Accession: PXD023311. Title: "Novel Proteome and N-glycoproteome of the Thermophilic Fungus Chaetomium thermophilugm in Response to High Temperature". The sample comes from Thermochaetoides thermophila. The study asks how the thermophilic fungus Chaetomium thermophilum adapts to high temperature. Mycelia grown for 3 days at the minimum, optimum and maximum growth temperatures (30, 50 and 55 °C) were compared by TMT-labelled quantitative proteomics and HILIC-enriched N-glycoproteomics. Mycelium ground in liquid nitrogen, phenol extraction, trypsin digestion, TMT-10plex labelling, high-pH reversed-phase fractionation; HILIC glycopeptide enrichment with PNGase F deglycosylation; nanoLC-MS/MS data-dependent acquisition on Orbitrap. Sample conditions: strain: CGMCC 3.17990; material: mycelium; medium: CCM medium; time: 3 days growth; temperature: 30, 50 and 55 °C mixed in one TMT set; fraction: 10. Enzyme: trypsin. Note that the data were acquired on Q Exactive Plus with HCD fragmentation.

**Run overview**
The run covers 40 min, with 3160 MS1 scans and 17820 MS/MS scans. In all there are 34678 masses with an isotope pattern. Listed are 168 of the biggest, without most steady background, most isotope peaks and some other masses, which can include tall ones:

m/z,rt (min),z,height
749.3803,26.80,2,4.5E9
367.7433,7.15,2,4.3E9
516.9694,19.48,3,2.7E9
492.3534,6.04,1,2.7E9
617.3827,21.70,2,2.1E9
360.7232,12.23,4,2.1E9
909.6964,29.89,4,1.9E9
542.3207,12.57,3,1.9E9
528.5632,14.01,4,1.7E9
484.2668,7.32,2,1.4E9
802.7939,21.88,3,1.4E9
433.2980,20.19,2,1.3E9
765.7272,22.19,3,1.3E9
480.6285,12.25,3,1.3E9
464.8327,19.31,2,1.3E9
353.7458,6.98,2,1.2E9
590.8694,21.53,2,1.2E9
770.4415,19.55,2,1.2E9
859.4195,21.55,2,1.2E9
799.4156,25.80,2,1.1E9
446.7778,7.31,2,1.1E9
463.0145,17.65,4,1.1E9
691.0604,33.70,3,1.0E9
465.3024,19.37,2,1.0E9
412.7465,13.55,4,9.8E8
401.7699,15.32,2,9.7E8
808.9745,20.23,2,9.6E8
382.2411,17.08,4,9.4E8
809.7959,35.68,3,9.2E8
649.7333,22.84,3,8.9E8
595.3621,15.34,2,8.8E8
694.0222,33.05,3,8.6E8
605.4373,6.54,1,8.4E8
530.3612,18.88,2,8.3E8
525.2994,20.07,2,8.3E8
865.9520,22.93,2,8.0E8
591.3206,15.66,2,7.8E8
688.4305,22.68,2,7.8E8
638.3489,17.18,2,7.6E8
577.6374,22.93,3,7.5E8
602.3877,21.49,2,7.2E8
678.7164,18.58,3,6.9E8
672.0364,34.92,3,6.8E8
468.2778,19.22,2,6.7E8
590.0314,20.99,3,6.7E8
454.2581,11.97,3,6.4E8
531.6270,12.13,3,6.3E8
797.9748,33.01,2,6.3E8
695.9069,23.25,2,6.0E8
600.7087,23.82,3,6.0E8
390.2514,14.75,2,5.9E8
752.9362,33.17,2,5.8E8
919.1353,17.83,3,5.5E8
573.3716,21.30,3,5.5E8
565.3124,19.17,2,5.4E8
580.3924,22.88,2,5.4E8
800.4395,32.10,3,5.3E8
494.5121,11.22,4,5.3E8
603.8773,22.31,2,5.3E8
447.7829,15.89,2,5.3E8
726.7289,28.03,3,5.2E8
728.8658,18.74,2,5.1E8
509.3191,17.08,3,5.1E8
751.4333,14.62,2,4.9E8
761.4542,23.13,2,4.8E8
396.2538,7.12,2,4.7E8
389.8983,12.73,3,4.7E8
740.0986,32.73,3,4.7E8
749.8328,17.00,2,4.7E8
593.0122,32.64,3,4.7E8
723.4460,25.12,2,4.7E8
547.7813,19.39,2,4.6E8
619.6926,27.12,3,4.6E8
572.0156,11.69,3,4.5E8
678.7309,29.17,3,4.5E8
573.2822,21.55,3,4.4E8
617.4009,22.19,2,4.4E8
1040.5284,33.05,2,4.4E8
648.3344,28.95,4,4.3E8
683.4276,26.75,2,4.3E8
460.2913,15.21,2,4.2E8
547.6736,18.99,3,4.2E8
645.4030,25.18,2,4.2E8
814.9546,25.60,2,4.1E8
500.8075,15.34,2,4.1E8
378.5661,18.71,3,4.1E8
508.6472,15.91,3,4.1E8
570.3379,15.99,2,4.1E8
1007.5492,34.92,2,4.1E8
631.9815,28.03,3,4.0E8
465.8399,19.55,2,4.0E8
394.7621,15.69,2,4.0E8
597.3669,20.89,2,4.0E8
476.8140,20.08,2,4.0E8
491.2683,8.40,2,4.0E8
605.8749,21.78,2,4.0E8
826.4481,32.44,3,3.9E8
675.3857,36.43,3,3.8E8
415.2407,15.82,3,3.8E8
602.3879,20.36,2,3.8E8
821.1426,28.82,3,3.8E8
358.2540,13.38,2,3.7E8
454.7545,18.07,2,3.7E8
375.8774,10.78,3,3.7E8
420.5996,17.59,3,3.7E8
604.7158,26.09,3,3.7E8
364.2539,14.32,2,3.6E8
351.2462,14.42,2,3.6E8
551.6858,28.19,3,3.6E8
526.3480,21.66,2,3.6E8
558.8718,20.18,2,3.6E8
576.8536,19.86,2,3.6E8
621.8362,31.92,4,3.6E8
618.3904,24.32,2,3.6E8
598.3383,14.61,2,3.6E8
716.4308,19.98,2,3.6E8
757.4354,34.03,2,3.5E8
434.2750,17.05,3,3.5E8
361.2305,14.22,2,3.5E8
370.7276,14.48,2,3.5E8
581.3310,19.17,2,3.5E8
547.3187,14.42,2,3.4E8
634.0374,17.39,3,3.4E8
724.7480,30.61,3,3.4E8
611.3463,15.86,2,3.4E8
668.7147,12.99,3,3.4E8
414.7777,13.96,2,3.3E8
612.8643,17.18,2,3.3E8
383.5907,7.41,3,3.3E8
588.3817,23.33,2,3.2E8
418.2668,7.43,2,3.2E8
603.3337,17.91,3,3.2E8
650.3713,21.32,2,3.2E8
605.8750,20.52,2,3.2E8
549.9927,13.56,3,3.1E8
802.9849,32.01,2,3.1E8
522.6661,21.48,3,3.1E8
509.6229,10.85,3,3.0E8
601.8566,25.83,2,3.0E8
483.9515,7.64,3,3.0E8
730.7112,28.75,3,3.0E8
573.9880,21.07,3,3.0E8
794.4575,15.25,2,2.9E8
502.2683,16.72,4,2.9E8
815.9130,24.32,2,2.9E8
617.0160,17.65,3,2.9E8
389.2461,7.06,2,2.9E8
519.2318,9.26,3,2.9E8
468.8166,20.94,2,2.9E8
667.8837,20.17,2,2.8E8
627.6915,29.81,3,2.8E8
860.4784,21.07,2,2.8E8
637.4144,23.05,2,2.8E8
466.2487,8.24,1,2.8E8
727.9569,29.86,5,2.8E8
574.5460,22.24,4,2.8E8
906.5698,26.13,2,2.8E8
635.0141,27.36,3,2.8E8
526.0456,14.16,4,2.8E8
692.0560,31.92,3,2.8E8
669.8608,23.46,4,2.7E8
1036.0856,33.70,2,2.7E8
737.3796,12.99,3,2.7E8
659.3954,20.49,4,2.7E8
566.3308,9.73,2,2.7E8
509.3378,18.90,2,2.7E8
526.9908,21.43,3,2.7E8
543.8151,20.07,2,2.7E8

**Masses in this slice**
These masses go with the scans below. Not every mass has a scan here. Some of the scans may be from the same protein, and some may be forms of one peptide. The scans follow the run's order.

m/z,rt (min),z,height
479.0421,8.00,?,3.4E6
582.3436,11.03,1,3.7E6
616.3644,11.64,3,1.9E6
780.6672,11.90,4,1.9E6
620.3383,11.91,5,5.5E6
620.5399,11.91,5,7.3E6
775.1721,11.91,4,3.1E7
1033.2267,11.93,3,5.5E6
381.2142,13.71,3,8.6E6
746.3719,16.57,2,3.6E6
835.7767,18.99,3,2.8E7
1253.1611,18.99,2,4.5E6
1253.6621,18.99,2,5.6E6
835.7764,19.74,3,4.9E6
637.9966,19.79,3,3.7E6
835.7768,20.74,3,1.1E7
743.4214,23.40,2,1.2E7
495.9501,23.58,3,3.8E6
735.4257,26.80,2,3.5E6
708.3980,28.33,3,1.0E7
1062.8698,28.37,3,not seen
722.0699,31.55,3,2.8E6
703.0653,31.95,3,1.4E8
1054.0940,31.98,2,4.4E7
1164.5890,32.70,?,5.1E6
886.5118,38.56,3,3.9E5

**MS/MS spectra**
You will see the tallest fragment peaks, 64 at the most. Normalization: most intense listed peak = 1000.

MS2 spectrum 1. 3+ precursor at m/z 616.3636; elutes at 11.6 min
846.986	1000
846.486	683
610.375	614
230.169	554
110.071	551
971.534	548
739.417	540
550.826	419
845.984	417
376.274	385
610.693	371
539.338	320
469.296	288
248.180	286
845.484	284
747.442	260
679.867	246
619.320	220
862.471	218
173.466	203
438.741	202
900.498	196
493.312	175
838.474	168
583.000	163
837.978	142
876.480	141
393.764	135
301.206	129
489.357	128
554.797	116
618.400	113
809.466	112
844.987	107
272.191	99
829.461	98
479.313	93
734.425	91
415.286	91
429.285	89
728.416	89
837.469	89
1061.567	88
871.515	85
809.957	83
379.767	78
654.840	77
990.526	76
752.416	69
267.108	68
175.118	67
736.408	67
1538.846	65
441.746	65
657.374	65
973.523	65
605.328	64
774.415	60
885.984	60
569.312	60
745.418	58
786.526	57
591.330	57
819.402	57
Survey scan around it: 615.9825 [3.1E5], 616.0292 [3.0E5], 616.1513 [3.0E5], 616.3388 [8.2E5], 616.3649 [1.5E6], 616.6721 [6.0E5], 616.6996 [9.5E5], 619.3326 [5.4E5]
Top candidate: (tmt)-K(tmt)AQAQDEELK(tmt), confident
Fragment annotation: 230.169 tag ion; 550.826 b6++; 376.274 y1; 610.693 parent-NH3+++; 747.442 y4; 679.867 b8++; 862.471 y5; 493.312 b5++; 393.764 b3++; 489.357 y2; 618.400 y3; 429.285 b4++; 1061.567 y7; 990.526 y6; 736.408 b9++; 786.526 b3

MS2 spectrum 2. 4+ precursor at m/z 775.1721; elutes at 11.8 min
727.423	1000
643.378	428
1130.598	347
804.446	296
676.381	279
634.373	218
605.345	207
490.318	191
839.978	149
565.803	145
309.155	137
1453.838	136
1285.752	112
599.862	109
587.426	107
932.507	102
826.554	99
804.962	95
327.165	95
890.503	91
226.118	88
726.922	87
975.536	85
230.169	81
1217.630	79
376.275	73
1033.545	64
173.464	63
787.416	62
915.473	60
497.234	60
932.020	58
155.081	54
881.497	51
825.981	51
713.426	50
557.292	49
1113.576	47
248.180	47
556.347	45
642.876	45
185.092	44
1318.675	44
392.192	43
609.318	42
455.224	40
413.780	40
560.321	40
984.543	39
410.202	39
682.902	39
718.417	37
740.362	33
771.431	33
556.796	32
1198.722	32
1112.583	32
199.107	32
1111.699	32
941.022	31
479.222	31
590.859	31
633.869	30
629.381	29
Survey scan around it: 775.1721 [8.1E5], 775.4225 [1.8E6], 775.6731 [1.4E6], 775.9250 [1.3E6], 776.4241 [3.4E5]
Top candidate: (tmt)-K(tmt)PAAPSTSSPAPGATTSPTQQADNK(tmt), confident
Fragment annotation: 727.423 b11++; 643.378 b9++; 1130.598 y8; 804.446 y5; 676.381 y4; 634.373 b9-H2O++; 605.345 y3; 490.318 y2; 839.978 b14++; 565.803 y8++; 309.155 internal-PTQ-H2O; 1453.838 b11; 1285.752 b9; 599.862 b8++; 587.426 b1; 932.507 y6; 826.554 b4; 327.165 internal-PTQ; 890.503 b15++; 226.118 internal-APG; 975.536 b17-H2O++; 230.169 tag ion; 1217.630 y9; 376.275 y1; 1033.545 y7; 787.416 y5-NH3; 915.473 y6-NH3; 932.020 b16-H2O++; 155.081 internal-PG; 881.497 b15-H2O++; 557.292 y8-NH3++; 1113.576 y8-NH3; 556.347 b7++; 185.092 internal-PS; 1318.675 y10; 609.318 y9++; 455.224 internal-PTQQ; 413.780 b4++; 984.543 b17++; 682.902 b10-H2O++; 718.417 b11-H2O++; 556.796 y8-H2O++; 1198.722 b8; 1112.583 y8-H2O; 199.107 internal-PT; 941.022 b16++; 590.859 b8-H2O++

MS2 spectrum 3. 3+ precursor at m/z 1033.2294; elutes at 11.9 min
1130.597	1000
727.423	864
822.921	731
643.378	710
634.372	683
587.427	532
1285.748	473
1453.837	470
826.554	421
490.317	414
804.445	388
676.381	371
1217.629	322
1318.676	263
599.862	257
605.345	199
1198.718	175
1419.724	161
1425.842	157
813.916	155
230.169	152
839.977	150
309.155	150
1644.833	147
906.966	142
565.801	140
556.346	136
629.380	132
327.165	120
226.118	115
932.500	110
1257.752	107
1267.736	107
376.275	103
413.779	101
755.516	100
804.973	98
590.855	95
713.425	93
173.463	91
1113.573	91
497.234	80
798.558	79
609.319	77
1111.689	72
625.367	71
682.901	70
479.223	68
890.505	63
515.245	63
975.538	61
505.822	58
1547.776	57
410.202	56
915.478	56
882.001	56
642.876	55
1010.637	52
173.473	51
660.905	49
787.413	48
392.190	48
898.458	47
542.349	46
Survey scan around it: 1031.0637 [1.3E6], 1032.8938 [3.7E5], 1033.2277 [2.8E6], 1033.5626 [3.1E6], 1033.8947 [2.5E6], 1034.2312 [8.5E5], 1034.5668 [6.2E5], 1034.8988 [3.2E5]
The same neutral mass as scan 2, at another charge and at about the same time. The peaks in common include scan 2's y4, y5, y6, y8, y8++, y9, y9++ and y10.
Top candidate: (tmt)-K(tmt)PAAPSTSSPAPGATTSPTQQADNK(tmt), confident
Fragment annotation: 1130.597 y8; 727.423 b11++; 822.921 y14++; 643.378 b9++; 634.372 b9-H2O++; 587.427 b1; 1285.748 b9; 1453.837 b11; 826.554 b4; 490.317 y2; 804.445 y5; 676.381 y4; 1217.629 y9; 1318.676 y10; 599.862 b8++; 605.345 y3; 1198.718 b8; 1419.724 y11; 1425.842 a11; 813.916 y14-H2O++; 230.169 tag ion; 839.977 b14++; 309.155 internal-PTQ-H2O; 1644.833 y14; 906.966 y16++; 565.801 y8++; 556.346 b7++; 327.165 internal-PTQ; 226.118 internal-APG; 932.500 y6; 1257.752 a9; 1267.736 b9-H2O; 376.275 y1; 413.779 b4++; 755.516 b3; 590.855 b8-H2O++; 1113.573 y8-NH3; 798.558 a4; 609.319 y9++; 1111.689 b7; 682.901 b10-H2O++; 890.505 b15++; 515.245 internal-PGATTS; 975.538 b17-H2O++; 505.822 b6++; 1547.776 y13; 915.478 y6-NH3; 1010.637 b6; 787.413 y5-NH3; 898.458 y16-NH3++

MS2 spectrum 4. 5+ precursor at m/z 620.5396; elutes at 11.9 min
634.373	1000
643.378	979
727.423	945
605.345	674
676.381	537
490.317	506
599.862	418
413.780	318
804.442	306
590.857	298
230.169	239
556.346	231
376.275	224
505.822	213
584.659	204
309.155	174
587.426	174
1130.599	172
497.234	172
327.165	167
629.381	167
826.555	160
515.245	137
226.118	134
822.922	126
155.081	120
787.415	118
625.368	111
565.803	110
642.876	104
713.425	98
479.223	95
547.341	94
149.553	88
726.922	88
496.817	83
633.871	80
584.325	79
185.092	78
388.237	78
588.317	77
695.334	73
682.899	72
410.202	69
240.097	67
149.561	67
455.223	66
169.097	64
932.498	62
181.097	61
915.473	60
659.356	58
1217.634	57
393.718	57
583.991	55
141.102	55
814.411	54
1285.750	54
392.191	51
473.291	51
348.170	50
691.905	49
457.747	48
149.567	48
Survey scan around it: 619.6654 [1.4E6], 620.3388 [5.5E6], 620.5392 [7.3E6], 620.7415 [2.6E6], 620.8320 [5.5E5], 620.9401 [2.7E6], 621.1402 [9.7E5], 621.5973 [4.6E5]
Top candidate: (tmt)-K(tmt)PAAPSTSSPAPGATTSPTQQADNK(tmt) with an M+1 precursor, confident
Fragment annotation: 634.373 b9-H2O++; 643.378 b9++; 727.423 b11++; 605.345 y3; 676.381 y4; 490.317 y2; 599.862 b8++; 413.780 b4++; 804.442 y5; 590.857 b8-H2O++; 230.169 tag ion; 556.346 b7++; 376.275 y1; 505.822 b6++; 309.155 internal-PTQ-H2O; 587.426 b1; 1130.599 y8; 327.165 internal-PTQ; 826.555 b4; 515.245 internal-PGATTS; 226.118 internal-APG; 822.922 y14++; 155.081 internal-PG; 787.415 y5-NH3; 565.803 y8++; 547.341 b7-H2O++; 496.817 b6-H2O++; 185.092 internal-PS; 588.317 y3-NH3; 682.899 b10-H2O++; 455.223 internal-PTQQ; 169.097 internal-PA; 932.498 y6; 915.473 y6-NH3; 659.356 y4-NH3; 1217.634 y9; 393.718 y5-H2O++; 141.102 internal-PA-CO; 814.411 y14-NH3++; 1285.750 b9; 473.291 y2-NH3; 691.905 b10++; 457.747 y6-H2O++

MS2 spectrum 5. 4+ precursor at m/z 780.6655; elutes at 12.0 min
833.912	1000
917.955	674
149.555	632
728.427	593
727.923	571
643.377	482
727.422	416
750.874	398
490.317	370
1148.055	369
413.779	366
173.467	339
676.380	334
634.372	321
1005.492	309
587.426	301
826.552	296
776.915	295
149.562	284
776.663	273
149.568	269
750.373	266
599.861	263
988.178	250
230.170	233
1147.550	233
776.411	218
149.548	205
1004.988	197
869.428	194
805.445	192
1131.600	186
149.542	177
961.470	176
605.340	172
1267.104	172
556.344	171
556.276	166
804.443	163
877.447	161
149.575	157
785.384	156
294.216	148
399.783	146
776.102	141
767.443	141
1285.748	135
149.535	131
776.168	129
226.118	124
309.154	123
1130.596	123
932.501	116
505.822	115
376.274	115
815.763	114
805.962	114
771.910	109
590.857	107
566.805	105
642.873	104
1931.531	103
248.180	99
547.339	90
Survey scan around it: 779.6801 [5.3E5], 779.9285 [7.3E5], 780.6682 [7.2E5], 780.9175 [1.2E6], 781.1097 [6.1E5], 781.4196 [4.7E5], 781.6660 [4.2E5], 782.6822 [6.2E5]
Top candidate: unassigned

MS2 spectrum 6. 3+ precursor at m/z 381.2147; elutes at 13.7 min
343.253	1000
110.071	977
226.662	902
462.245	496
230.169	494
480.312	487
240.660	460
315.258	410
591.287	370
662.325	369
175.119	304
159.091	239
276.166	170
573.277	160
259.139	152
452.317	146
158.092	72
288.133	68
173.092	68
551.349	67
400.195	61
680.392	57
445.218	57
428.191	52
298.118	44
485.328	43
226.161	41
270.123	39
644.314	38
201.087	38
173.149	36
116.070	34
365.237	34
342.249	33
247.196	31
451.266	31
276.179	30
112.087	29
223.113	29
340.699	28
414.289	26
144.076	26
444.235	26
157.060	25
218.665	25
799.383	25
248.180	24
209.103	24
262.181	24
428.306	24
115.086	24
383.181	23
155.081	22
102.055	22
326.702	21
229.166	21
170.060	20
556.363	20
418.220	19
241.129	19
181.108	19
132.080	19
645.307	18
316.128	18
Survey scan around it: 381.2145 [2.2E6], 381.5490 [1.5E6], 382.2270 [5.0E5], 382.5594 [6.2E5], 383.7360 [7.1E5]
Top candidate: (tmt)-LHAEWTR, confident
Fragment annotation: 343.253 b1; 110.071 Imm-H; 462.245 y3; 230.169 tag ion; 480.312 b2; 240.660 b2++; 315.258 a1; 591.287 y4; 662.325 y5; 175.119 y1; 159.091 Imm-W; 276.166 y2; 573.277 y4-H2O; 259.139 y2-NH3; 452.317 a2; 158.092 y1-NH3; 288.133 internal-WT; 173.092 internal-AE-CO; 551.349 b3; 400.195 y6++; 680.392 b4; 445.218 y3-NH3; 298.118 internal-EW-H2O; 270.123 internal-WT-H2O; 644.314 y5-H2O; 201.087 internal-AE; 276.179 b3++; 112.087 Imm-R-NH3; 223.113 y3-NH3++; 340.699 b4++; 444.235 y3-H2O; 799.383 y6; 209.103 internal-HA; 102.055 Imm-E; 181.108 internal-HA-CO; 316.128 internal-EW

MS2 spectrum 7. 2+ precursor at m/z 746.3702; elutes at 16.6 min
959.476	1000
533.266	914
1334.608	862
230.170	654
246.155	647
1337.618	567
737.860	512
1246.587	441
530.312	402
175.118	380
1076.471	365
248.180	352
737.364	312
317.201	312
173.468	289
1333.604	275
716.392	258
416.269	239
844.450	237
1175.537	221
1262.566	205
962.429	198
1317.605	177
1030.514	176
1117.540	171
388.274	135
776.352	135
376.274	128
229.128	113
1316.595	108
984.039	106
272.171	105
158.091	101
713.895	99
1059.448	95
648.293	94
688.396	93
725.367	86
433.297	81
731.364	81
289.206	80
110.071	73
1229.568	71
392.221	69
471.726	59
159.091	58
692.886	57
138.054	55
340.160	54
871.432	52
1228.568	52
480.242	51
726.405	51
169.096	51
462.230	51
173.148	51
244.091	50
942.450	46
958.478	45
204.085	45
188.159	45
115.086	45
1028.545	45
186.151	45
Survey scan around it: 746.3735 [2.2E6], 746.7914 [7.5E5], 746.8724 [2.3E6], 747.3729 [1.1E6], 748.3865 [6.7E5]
Top candidate: (tmt)-SVNWQDASEAR, confident
Fragment annotation: 959.476 b6; 533.266 y5; 230.170 tag ion; 246.155 y2; 737.860 parent-NH3++; 1246.587 b9; 530.312 b3; 175.118 y1; 1076.471 y9; 737.364 parent-H2O++; 317.201 b1; 716.392 b4; 416.269 b2; 844.450 b5; 1175.537 y10; 962.429 y8; 1030.514 b7; 1117.540 b8; 388.274 a2; 776.352 y7; 229.128 y2-NH3; 158.091 y1-NH3; 1059.448 y9-NH3; 648.293 y6; 688.396 a4; 289.206 a1; 1229.568 b9-NH3; 159.091 Imm-W; 1228.568 b9-H2O; 462.230 y4; 244.091 internal-QD; 942.450 b6-NH3

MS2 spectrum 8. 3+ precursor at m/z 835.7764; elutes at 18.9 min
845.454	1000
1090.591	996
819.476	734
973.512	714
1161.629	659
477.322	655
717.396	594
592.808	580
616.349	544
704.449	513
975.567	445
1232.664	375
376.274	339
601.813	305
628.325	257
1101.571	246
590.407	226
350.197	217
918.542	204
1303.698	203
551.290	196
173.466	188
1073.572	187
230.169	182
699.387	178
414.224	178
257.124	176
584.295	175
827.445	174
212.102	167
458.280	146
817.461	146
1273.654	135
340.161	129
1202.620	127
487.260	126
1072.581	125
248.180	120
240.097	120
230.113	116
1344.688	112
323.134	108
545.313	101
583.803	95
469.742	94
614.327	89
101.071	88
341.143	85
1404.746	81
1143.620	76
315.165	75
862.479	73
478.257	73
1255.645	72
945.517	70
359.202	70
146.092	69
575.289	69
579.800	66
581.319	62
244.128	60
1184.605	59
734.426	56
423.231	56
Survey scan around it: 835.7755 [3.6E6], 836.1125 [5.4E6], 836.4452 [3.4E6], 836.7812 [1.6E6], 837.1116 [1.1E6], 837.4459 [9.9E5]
Top candidate: (tmt)-LDSATQQQTAAAN(deam)GVDNLTK(tmt), confident
Fragment annotation: 845.454 b6; 1090.591 y8; 819.476 y5; 973.512 b7; 1161.629 y9; 477.322 y2; 717.396 b5; 616.349 b4; 704.449 y4; 975.567 y7; 1232.664 y10; 376.274 y1; 1101.571 b8; 590.407 y3; 918.542 y6; 1303.698 y11; 1073.572 y8-NH3; 230.169 tag ion; 699.387 b5-H2O; 257.124 internal-QQ; 827.445 b6-H2O; 212.102 internal-TQ-H2O; 458.280 b2; 817.461 a6; 1273.654 b10; 1202.620 b9; 1072.581 y8-H2O; 230.113 internal-TQ; 1344.688 b11; 545.313 b3; 101.071 Imm-Q; 1404.746 y12; 1143.620 y9-H2O; 315.165 internal-TAAA; 1255.645 b10-H2O; 945.517 a7; 581.319 y9++; 244.128 internal-TAA; 1184.605 b9-H2O

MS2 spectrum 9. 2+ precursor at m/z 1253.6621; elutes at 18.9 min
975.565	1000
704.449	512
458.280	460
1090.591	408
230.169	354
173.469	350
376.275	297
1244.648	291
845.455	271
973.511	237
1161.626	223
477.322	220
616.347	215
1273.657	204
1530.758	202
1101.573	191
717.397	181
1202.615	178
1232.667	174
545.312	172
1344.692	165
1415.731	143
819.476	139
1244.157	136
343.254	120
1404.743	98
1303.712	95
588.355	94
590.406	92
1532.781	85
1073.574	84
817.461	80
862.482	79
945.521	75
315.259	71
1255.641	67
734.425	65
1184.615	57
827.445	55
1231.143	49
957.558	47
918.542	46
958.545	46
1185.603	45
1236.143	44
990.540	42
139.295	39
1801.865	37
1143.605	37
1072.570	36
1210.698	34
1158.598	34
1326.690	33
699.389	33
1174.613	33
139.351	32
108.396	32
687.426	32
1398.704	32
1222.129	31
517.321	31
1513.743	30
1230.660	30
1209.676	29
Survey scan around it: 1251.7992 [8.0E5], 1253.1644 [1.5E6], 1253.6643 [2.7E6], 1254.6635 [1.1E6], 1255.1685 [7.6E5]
Top candidate: (tmt)-LDSATQQQTAAAN(deam)GVDNLTK(tmt) with an M+1 precursor, probable
Fragment annotation: 975.565 y7; 704.449 y4; 458.280 b2; 1090.591 y8; 230.169 tag ion; 376.275 y1; 1244.648 parent-NH3++; 845.455 b6; 973.511 b7; 1161.626 y9; 477.322 y2; 616.347 b4; 1273.657 b10; 1530.758 b13; 1101.573 b8; 717.397 b5; 1202.615 b9; 1232.667 y10; 545.312 b3; 1344.692 b11; 1415.731 b12; 819.476 y5; 1244.157 parent-H2O++; 343.254 b1; 1404.743 y12; 1303.712 y11; 588.355 a4; 590.406 y3; 1073.574 y8-NH3; 817.461 a6; 945.521 a7; 315.259 a1; 1255.641 b10-H2O; 1184.615 b9-H2O; 827.445 b6-H2O; 957.558 y7-H2O; 918.542 y6; 958.545 y7-NH3; 1185.603 b9-NH3; 1801.865 b16; 1326.690 b11-H2O; 699.389 b5-H2O; 687.426 y4-NH3; 1398.704 b12-NH3; 517.321 a3

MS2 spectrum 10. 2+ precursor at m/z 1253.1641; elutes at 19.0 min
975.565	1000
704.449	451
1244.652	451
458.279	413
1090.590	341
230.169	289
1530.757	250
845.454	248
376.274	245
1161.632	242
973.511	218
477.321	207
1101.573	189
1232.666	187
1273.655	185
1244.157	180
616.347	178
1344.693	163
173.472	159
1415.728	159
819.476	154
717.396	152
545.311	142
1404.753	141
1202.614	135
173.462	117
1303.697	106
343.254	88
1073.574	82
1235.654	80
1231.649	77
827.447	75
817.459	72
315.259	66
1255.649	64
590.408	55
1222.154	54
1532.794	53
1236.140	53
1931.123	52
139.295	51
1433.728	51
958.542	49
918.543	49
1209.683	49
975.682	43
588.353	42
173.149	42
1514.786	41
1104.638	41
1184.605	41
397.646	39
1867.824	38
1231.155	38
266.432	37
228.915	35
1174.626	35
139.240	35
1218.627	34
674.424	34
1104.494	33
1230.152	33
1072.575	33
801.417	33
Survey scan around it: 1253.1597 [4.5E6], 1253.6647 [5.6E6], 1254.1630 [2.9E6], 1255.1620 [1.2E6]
Same neutral mass as scan 8, in a different charge state and at about the same time. Shared peaks include that scan's y5, y6, y7, y8, y9, y10, y11 and y12.
Top candidate: (tmt)-LDSATQQQTAAAN(deam)GVDNLTK(tmt), confident
Fragment annotation: 975.565 y7; 704.449 y4; 1244.652 parent-NH3++; 458.279 b2; 1090.590 y8; 230.169 tag ion; 1530.757 b13; 845.454 b6; 376.274 y1; 1161.632 y9; 973.511 b7; 477.321 y2; 1101.573 b8; 1232.666 y10; 1273.655 b10; 1244.157 parent-H2O++; 616.347 b4; 1344.693 b11; 1415.728 b12; 819.476 y5; 717.396 b5; 545.311 b3; 1404.753 y12; 1202.614 b9; 1303.697 y11; 343.254 b1; 1073.574 a8; 827.447 b6-H2O; 817.459 a6; 315.259 a1; 1255.649 b10-H2O; 590.408 y3; 1532.794 y13; 958.542 y7-NH3; 918.543 y6; 588.353 a4; 1514.786 y13-H2O; 1184.605 b9-H2O; 1174.626 a9; 1072.575 y8-H2O

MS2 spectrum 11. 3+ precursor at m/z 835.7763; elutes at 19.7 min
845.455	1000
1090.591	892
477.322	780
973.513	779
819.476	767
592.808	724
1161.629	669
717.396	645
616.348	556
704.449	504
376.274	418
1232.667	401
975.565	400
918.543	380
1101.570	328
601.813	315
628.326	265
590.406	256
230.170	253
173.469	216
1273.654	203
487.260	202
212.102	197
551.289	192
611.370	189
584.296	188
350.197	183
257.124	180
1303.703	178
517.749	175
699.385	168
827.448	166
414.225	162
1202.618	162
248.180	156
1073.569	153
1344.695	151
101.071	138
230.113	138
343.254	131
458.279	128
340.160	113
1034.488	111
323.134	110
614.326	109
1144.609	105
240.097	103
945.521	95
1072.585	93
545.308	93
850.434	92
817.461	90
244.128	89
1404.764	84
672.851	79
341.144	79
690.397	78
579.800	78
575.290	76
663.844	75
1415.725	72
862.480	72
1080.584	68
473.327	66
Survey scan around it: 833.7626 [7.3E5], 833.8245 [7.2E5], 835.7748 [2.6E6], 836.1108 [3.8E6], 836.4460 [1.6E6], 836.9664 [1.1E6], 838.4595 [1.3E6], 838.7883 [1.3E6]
Same precursor as scan 8. The peaks in common include that scan's y4, y5, y6, y7, y8, y9, y10 and y11.
Top candidate: (tmt)-LDSATQQQTAAAN(deam)GVDNLTK(tmt), confident
Fragment annotation: 845.455 b6; 1090.591 y8; 477.322 y2; 973.513 b7; 819.476 y5; 1161.629 y9; 717.396 b5; 616.348 b4; 704.449 y4; 376.274 y1; 1232.667 y10; 975.565 y7; 918.543 y6; 1101.570 b8; 590.406 y3; 230.170 tag ion; 1273.654 b10; 212.102 internal-TQ-H2O; 257.124 internal-QQ; 1303.703 y11; 699.385 b5-H2O; 827.448 b6-H2O; 1202.618 b9; 1073.569 y8-NH3; 1344.695 b11; 101.071 Imm-Q; 230.113 internal-TQ; 343.254 b1; 458.279 b2; 1144.609 y9-NH3; 945.521 a7; 1072.585 y8-H2O; 545.308 b3; 817.461 a6; 244.128 internal-TAA; 1415.725 b12

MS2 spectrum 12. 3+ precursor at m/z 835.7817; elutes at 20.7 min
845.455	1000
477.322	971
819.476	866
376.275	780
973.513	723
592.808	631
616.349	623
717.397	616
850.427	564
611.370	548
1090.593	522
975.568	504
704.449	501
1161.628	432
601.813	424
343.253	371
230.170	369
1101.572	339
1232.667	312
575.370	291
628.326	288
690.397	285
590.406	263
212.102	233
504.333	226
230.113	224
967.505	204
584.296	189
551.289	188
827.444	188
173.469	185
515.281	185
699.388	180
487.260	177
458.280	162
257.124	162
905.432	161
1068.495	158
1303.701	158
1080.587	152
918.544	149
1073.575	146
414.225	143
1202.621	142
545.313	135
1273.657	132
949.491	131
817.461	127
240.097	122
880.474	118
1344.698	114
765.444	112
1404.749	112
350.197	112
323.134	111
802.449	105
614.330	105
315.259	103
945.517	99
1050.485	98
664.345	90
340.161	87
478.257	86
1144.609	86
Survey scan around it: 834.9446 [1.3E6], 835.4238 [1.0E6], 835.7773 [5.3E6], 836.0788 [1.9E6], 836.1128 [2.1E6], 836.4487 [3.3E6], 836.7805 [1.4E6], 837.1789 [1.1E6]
Same neutral mass as scan 10, in a different charge state, but 2 min later. Recurring here: that scan's y5, y6, y7, y8, y9, y10, y11 and y12.
Top candidate: (tmt)-LDSATQQQTAAAN(deam)GVDNLTK(tmt), probable
Fragment annotation: 845.455 b6; 477.322 y2; 819.476 y5; 376.275 y1; 973.513 b7; 616.349 b4; 717.397 b5; 1090.593 y8; 975.568 y7; 704.449 y4; 1161.628 y9; 343.253 b1; 230.170 tag ion; 1101.572 b8; 1232.667 y10; 590.406 y3; 212.102 internal-TQ-H2O; 230.113 internal-TQ; 827.444 b6-H2O; 699.388 b5-H2O; 458.280 b2; 257.124 internal-QQ; 1303.701 y11; 918.544 y6; 1073.575 y8-NH3; 1202.621 b9; 545.313 b3; 1273.657 b10; 817.461 a6; 1344.698 b11; 1404.749 y12; 802.449 y5-NH3; 315.259 a1; 945.517 a7; 1144.609 y9-NH3

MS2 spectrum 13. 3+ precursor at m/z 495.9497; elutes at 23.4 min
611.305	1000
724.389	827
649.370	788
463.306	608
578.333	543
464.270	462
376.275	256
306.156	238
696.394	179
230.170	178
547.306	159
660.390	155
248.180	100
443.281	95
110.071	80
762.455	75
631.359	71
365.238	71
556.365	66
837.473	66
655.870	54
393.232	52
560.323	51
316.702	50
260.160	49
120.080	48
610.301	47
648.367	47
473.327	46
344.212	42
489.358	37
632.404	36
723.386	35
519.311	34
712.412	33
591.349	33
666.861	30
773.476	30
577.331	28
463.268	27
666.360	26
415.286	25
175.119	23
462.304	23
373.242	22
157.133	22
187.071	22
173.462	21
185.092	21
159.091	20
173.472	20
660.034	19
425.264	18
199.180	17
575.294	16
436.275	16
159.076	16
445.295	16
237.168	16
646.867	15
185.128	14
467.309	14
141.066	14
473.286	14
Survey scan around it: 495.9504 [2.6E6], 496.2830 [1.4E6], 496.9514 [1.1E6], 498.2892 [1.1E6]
Top candidate: (tmt)-YAM(ox)LLADSK(tmt), confident
Fragment annotation: 611.305 b3; 724.389 b4; 649.370 y4; 463.306 y2; 578.333 y3; 464.270 b2; 376.275 y1; 696.394 a4; 230.170 tag ion; 547.306 y8++; 660.390 b4-CH4SO; 762.455 y5; 631.359 y4-H2O; 365.238 a1; 837.473 b5; 393.232 b1; 560.323 y3-H2O; 773.476 b5-CH4SO; 157.133 internal-LA-CO; 187.071 internal-AD; 436.275 a2; 159.076 internal-AD-CO; 445.295 y2-H2O; 185.128 internal-LA

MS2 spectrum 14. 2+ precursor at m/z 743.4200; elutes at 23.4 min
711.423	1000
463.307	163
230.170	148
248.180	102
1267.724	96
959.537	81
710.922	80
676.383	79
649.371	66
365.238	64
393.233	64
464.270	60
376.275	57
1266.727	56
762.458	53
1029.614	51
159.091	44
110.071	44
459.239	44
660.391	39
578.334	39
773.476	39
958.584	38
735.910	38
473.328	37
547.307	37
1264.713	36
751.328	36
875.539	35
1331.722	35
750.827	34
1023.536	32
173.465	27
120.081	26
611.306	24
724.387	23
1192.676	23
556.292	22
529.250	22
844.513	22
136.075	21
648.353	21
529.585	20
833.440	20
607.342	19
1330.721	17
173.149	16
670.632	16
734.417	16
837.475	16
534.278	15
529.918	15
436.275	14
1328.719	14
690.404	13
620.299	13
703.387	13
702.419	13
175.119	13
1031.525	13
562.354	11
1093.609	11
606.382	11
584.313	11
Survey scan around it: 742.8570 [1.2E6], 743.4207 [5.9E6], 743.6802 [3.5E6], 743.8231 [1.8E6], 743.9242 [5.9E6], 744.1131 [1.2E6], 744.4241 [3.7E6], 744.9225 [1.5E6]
Same neutral mass as scan 13, at another charge and at about the same time. Recurring here: that scan's b4, b5, y1, y2, y3, y4, y5 and y8++.
Top candidate: (tmt)-YAM(ox)LLADSK(tmt), confident
Fragment annotation: 711.423 parent-CH4SO++; 463.307 y2; 230.170 tag ion; 959.537 b7-CH4SO; 649.371 y4; 365.238 a1; 393.233 b1; 464.270 b2; 376.275 y1; 762.458 y5; 1029.614 y8-CH4SO; 660.391 b4-CH4SO; 578.334 y3; 773.476 b5-CH4SO; 547.307 y8++; 875.539 y6; 1023.536 b7; 611.306 b3; 724.387 b4; 844.513 b6-CH4SO; 136.075 Imm-Y; 734.417 parent-H2O++; 837.475 b5; 436.275 a2; 1093.609 y8

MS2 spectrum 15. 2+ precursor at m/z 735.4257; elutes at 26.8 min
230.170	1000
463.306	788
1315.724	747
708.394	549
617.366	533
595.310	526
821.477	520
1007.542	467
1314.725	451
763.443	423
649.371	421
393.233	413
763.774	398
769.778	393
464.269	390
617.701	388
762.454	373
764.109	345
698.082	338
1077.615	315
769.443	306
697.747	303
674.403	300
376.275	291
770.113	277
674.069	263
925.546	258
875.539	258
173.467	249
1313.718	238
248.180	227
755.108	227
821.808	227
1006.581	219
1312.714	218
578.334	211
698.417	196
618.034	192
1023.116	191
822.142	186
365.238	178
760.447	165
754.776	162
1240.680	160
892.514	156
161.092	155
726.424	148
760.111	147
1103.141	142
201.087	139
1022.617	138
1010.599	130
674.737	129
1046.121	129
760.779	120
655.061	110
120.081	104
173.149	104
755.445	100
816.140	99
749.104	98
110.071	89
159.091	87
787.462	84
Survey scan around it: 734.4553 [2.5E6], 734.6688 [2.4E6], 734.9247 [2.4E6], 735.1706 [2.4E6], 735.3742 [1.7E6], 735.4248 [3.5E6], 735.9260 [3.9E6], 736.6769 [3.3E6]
Compared with scan 14, this peptide measures about 15.99 Da lighter. Shared peaks include that scan's b1, b2, y1, y2, y3, y4, y5 and y6. Moved by the same mass: that scan's b3 to 595.310, b4 to 708.394, b5 to 821.477, b7 to 1007.542, y8 to 1077.615.
Top candidate: (tmt)-YAMLLADSK(tmt), confident
Fragment annotation: 230.170 tag ion; 463.306 y2; 708.394 b4; 595.310 b3; 821.477 b5; 1007.542 b7; 649.371 y4; 393.233 b1; 464.269 b2; 762.454 y5; 1077.615 y8; 376.275 y1; 875.539 y6; 1006.581 y7; 578.334 y3; 365.238 a1; 892.514 b6; 726.424 parent-H2O++

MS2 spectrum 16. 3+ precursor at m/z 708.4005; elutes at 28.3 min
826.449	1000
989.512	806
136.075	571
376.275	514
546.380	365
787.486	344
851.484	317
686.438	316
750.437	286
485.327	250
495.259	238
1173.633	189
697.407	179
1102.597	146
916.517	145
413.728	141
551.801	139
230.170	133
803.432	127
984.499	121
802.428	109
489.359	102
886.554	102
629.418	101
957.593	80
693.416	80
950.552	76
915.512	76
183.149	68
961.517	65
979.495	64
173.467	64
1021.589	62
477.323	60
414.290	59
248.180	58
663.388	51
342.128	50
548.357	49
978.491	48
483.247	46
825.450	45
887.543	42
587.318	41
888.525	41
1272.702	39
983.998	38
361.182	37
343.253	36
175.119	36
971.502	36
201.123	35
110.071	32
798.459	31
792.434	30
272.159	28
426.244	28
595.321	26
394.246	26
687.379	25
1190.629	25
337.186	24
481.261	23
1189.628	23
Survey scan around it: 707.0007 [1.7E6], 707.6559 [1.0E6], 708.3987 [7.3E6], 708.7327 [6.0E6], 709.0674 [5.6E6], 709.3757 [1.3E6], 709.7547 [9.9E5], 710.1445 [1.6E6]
Top candidate: (tmt)-IAAPDEYLAVTGM(ox)GIK(tmt), confident
Fragment annotation: 826.449 b6; 989.512 b7; 136.075 Imm-Y; 376.275 y1; 546.380 y3; 787.486 y6-CH4SO; 851.484 y6; 686.438 y5-CH4SO; 750.437 y5; 485.327 b3; 1173.633 b9; 697.407 b5; 1102.597 b8; 230.170 tag ion; 489.359 y2; 886.554 y7-CH4SO; 629.418 y4-CH4SO; 957.593 y8-CH4SO; 693.416 y4; 950.552 y7; 961.517 a7; 1021.589 y8; 414.290 b2; 342.128 internal-PDE; 1272.702 b10; 343.253 b1; 971.502 b7-H2O; 201.123 internal-VT; 798.459 a6; 272.159 internal-AVT; 426.244 y6++; 394.246 y6-CH4SO++

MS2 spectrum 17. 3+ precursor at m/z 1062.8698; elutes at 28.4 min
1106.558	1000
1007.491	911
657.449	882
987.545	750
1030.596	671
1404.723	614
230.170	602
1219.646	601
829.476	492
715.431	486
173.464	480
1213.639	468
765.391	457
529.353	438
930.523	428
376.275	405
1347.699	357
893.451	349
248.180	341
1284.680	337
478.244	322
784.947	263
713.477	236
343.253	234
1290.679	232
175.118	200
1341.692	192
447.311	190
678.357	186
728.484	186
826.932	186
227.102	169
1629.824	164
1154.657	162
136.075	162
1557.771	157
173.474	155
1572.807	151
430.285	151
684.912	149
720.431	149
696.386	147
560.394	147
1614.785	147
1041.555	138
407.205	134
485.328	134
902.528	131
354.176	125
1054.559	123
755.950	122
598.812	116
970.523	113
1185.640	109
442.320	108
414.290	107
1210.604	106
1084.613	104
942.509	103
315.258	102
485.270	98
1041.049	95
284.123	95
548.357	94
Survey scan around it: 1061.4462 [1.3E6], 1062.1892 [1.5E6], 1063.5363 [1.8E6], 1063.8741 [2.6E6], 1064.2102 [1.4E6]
Top candidate: (tmt)-ISVWNTGPEAGTDGPAGGAIVNQSSIATMR, confident
Fragment annotation: 1106.558 y10; 1007.491 y9; 987.545 b7; 1404.723 y14; 230.170 tag ion; 1219.646 y11; 829.476 b5; 715.431 b4; 1213.639 b9; 765.391 y7; 529.353 b3; 930.523 b6; 1347.699 y13; 893.451 y8; 1284.680 b10; 478.244 y4; 343.253 b1; 1290.679 y12; 175.118 y1; 1341.692 b11; 678.357 y6; 227.102 internal-PE; 1629.824 y17; 1557.771 b13; 1572.807 y16; 430.285 b2; 1614.785 b14; 407.205 y3; 902.528 a6; 354.176 internal-PAGGA; 970.523 b7-NH3; 1185.640 a9; 315.258 a1; 284.123 internal-GPE

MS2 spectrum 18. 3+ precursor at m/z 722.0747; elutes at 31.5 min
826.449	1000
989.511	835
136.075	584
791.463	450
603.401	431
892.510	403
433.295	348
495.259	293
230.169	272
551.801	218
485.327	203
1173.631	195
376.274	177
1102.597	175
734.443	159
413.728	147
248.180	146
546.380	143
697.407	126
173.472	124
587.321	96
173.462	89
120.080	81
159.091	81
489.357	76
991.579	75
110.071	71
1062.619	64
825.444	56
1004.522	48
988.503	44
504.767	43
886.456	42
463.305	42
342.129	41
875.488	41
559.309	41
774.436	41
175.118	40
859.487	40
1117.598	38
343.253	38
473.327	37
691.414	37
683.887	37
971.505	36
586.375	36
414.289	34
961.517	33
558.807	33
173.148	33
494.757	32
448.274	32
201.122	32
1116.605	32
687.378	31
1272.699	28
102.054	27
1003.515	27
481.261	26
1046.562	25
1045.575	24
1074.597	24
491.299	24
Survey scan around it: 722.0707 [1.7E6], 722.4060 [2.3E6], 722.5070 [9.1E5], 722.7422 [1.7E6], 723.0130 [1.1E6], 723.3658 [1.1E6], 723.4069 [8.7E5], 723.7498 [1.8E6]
Top candidate: (tmt)-IAAPDEYLAVTGM(cam)GIK(tmt), unlikely
Fragment annotation: 826.449 b6; 989.511 b7; 136.075 Imm-Y; 791.463 y5; 892.510 y6; 230.169 tag ion; 485.327 b3; 1173.631 b9; 376.274 y1; 1102.597 b8; 734.443 y4; 546.380 y3; 697.407 b5; 489.357 y2; 991.579 y7; 1062.619 y8; 342.129 internal-PDE; 875.488 y6-NH3; 774.436 y5-NH3; 343.253 b1; 971.505 b7-H2O; 414.289 b2; 961.517 a7; 201.122 internal-VT; 1272.699 b10; 102.054 Imm-E; 1074.597 a8

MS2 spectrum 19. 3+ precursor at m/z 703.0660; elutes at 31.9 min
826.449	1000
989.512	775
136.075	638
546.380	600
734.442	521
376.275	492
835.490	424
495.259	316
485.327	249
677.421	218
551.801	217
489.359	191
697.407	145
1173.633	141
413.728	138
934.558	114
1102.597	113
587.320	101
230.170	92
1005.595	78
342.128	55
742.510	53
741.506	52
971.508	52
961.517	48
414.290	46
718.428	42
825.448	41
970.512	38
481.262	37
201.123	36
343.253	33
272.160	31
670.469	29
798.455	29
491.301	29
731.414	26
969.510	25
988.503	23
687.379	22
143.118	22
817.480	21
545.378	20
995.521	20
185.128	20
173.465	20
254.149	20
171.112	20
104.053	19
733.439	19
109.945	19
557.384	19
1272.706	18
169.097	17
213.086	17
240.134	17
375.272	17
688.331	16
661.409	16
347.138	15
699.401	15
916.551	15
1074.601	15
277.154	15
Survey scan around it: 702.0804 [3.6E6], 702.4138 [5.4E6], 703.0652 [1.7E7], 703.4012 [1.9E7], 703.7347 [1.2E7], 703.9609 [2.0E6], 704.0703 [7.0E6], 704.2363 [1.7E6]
Relative to scan 16, the neutral mass is about 16.00 Da lighter. The peaks in common include scan 16's b6, b7, b8, b9, b10, y1, y2 and y3. Shifted by that mass: that scan's y4 to 677.421, y5 to 734.442, y6 to 835.490, y7 to 934.558, y8 to 1005.595.
Top candidate: (tmt)-IAAPDEYLAVTGMGIK(tmt), confident
Fragment annotation: 826.449 b6; 989.512 b7; 136.075 Imm-Y; 546.380 y3; 734.442 y5; 376.275 y1; 835.490 y6; 485.327 b3; 677.421 y4; 489.359 y2; 697.407 b5; 1173.633 b9; 934.558 y7; 1102.597 b8; 230.170 tag ion; 1005.595 y8; 342.128 internal-PDE; 971.508 b7-H2O; 961.517 a7; 414.290 b2; 201.123 internal-VT; 343.253 b1; 272.160 internal-AVT; 798.455 a6; 143.118 internal-AV-CO; 817.480 y6-H2O; 185.128 internal-LA; 254.149 internal-AVT-H2O; 171.112 internal-AV; 104.053 Imm-M; 1272.706 b10; 169.097 internal-AP; 213.086 internal-PD; 240.134 internal-AAP; 347.138 internal-TGMG; 916.551 y7-H2O; 1074.601 a8; 277.154 internal-YL
Likely also present: (tmt)-TLLLAPPSLPALGAQGEAR (3+, m/z 702.08): 557.384 b3; 670.469 b4; 741.506 b5; 969.510 y10

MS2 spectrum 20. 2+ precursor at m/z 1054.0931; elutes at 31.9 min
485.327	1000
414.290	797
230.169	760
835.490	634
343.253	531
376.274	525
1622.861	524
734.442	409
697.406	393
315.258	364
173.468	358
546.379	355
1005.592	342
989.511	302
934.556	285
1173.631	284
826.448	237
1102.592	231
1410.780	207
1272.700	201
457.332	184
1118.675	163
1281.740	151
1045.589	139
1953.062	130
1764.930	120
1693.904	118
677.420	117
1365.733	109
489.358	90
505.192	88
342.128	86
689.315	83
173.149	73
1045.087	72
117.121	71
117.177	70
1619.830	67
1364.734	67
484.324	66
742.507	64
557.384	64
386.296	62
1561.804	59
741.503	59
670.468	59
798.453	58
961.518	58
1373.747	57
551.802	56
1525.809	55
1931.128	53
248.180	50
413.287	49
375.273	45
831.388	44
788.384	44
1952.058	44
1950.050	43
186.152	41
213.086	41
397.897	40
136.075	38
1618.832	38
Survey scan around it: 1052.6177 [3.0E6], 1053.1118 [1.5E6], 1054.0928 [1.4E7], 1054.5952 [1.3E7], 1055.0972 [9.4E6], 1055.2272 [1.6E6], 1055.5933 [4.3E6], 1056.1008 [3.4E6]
Same neutral mass as scan 19, in a different charge state and at about the same time. Shared peaks include scan 19's y1, y2, y3, y4, y5, y6, y7 and y8.
Top candidate: (tmt)-IAAPDEYLAVTGMGIK(tmt), confident
Fragment annotation: 485.327 b3; 414.290 b2; 230.169 tag ion; 835.490 y6; 343.253 b1; 376.274 y1; 1622.861 y13; 734.442 y5; 697.406 b5; 315.258 a1; 546.379 y3; 1005.592 y8; 989.511 b7; 934.556 y7; 1173.631 b9; 826.448 b6; 1102.592 b8; 1410.780 y11; 1272.700 b10; 457.332 a3; 1118.675 y9; 1281.740 y10; 1045.589 parent-NH3++; 1764.930 y15; 1693.904 y14; 677.420 y4; 489.358 y2; 505.192 internal-PDEY; 342.128 internal-PDE; 689.315 internal-PDEYLA; 1045.087 parent-H2O++; 1619.830 b14 isotope; 386.296 a2; 1561.804 b13; 798.453 a6; 961.518 a7; 1373.747 b11; 1525.809 y12; 213.086 internal-PD; 136.075 Imm-Y; 1618.832 b14

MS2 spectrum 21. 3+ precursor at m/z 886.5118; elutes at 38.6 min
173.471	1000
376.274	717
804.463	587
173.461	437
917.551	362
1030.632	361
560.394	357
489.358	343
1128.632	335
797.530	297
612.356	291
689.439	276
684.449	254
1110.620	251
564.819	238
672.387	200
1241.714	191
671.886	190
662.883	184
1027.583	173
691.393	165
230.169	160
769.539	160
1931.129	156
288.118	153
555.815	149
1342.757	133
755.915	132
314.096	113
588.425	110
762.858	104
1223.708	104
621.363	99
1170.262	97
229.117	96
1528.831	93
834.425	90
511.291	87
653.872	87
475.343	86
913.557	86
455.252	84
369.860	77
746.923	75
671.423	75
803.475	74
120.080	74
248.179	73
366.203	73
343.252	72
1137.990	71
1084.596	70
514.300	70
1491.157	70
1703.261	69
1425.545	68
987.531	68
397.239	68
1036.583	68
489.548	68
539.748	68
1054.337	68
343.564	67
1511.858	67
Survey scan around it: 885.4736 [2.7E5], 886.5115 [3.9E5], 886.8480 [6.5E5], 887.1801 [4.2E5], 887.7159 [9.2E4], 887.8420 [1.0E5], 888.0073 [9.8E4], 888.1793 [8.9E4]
Top candidate: (tmt)-IIEVIDDTLTGEVLLDEALK(tmt), confident
Fragment annotation: 376.274 y1; 804.463 y5; 917.551 y6; 1030.632 y7; 560.394 y3; 489.358 y2; 1128.632 b8; 797.530 b5; 689.439 y4; 684.449 b4; 1110.620 b8-H2O; 1241.714 b9; 1027.583 b7; 230.169 tag ion; 769.539 a5; 288.118 internal-TGE; 1342.757 b10; 1223.708 b9-H2O; 621.363 y9-NH3++; 229.117 internal-EV; 1528.831 b12; 671.423 y4-H2O; 343.252 b1

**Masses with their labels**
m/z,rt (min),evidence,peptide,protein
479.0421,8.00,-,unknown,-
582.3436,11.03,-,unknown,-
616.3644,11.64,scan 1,(tmt)-K(tmt)AQAQDEELK(tmt),Band 7 domain-containing protein (G0S372)
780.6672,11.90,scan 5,unknown,-
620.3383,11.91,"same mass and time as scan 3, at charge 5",(tmt)-K(tmt)PAAPSTSSPAPGATTSPTQQADNK(tmt),Uncharacterized protein (G0RZ59)
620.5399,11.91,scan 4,(tmt)-K(tmt)PAAPSTSSPAPGATTSPTQQADNK(tmt) with an M+1 precursor,Uncharacterized protein (G0RZ59)
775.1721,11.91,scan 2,(tmt)-K(tmt)PAAPSTSSPAPGATTSPTQQADNK(tmt),Uncharacterized protein (G0RZ59)
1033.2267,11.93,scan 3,(tmt)-K(tmt)PAAPSTSSPAPGATTSPTQQADNK(tmt),Uncharacterized protein (G0RZ59)
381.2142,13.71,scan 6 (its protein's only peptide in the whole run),(tmt)-LHAEWTR,Elongator complex protein 2 (G0SE12) (rests on one peptide)
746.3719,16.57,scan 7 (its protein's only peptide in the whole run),(tmt)-SVNWQDASEAR,Phosphatidylinositol 3-kinase VPS34 (G0S1D8) (rests on one peptide)
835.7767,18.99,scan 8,(tmt)-LDSATQQQTAAAN(deam)GVDNLTK(tmt),Uncharacterized protein (G0RZ59)
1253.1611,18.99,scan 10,(tmt)-LDSATQQQTAAAN(deam)GVDNLTK(tmt),Uncharacterized protein (G0RZ59)
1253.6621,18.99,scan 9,(tmt)-LDSATQQQTAAAN(deam)GVDNLTK(tmt) with an M+1 precursor,Uncharacterized protein (G0RZ59)
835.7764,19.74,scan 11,(tmt)-LDSATQQQTAAAN(deam)GVDNLTK(tmt),Uncharacterized protein (G0RZ59)
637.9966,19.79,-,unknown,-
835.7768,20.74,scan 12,(tmt)-LDSATQQQTAAAN(deam)GVDNLTK(tmt),Uncharacterized protein (G0RZ59)
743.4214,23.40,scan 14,(tmt)-YAM(ox)LLADSK(tmt),Band 7 domain-containing protein (G0S372)
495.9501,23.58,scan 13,(tmt)-YAM(ox)LLADSK(tmt),Band 7 domain-containing protein (G0S372)
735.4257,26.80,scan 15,(tmt)-YAMLLADSK(tmt),Band 7 domain-containing protein (G0S372)
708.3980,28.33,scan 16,(tmt)-IAAPDEYLAVTGM(ox)GIK(tmt),Band 7 domain-containing protein (G0S372)
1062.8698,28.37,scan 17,(tmt)-ISVWNTGPEAGTDGPAGGAIVNQSSIATMR,Band 7 domain-containing protein (G0S372)
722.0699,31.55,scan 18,(tmt)-IAAPDEYLAVTGM(cam)GIK(tmt) (only a guess),"Band 7 domain-containing protein (G0S372), if the peptide is right"
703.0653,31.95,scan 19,(tmt)-IAAPDEYLAVTGMGIK(tmt),Band 7 domain-containing protein (G0S372)
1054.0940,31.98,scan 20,(tmt)-IAAPDEYLAVTGMGIK(tmt),Band 7 domain-containing protein (G0S372)
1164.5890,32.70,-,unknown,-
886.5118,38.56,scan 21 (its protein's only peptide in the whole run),(tmt)-IIEVIDDTLTGEVLLDEALK(tmt),Vacuolar protein sorting-associated protein 74 (G0S2I8) (rests on one peptide)

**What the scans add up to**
- Scans 1, 13, 14, 15, 16, 17, 19 and 20: 4 peptides of Band 7 domain-containing protein (CTHT_0019930, G0S372, Chaetomium thermophilum). These scans cover residues 7-22, 114-122, 302-311 and 507-536 of its 582 residues. Scan 18 may belong here too.
- Scans 2, 3, 4, 8, 9, 10, 11 and 12: 2 peptides of Uncharacterized protein (CTHT_0001800, G0RZ59, Chaetomium thermophilum). These scans cover residues 294-318 and 389-408 of its 588 residues.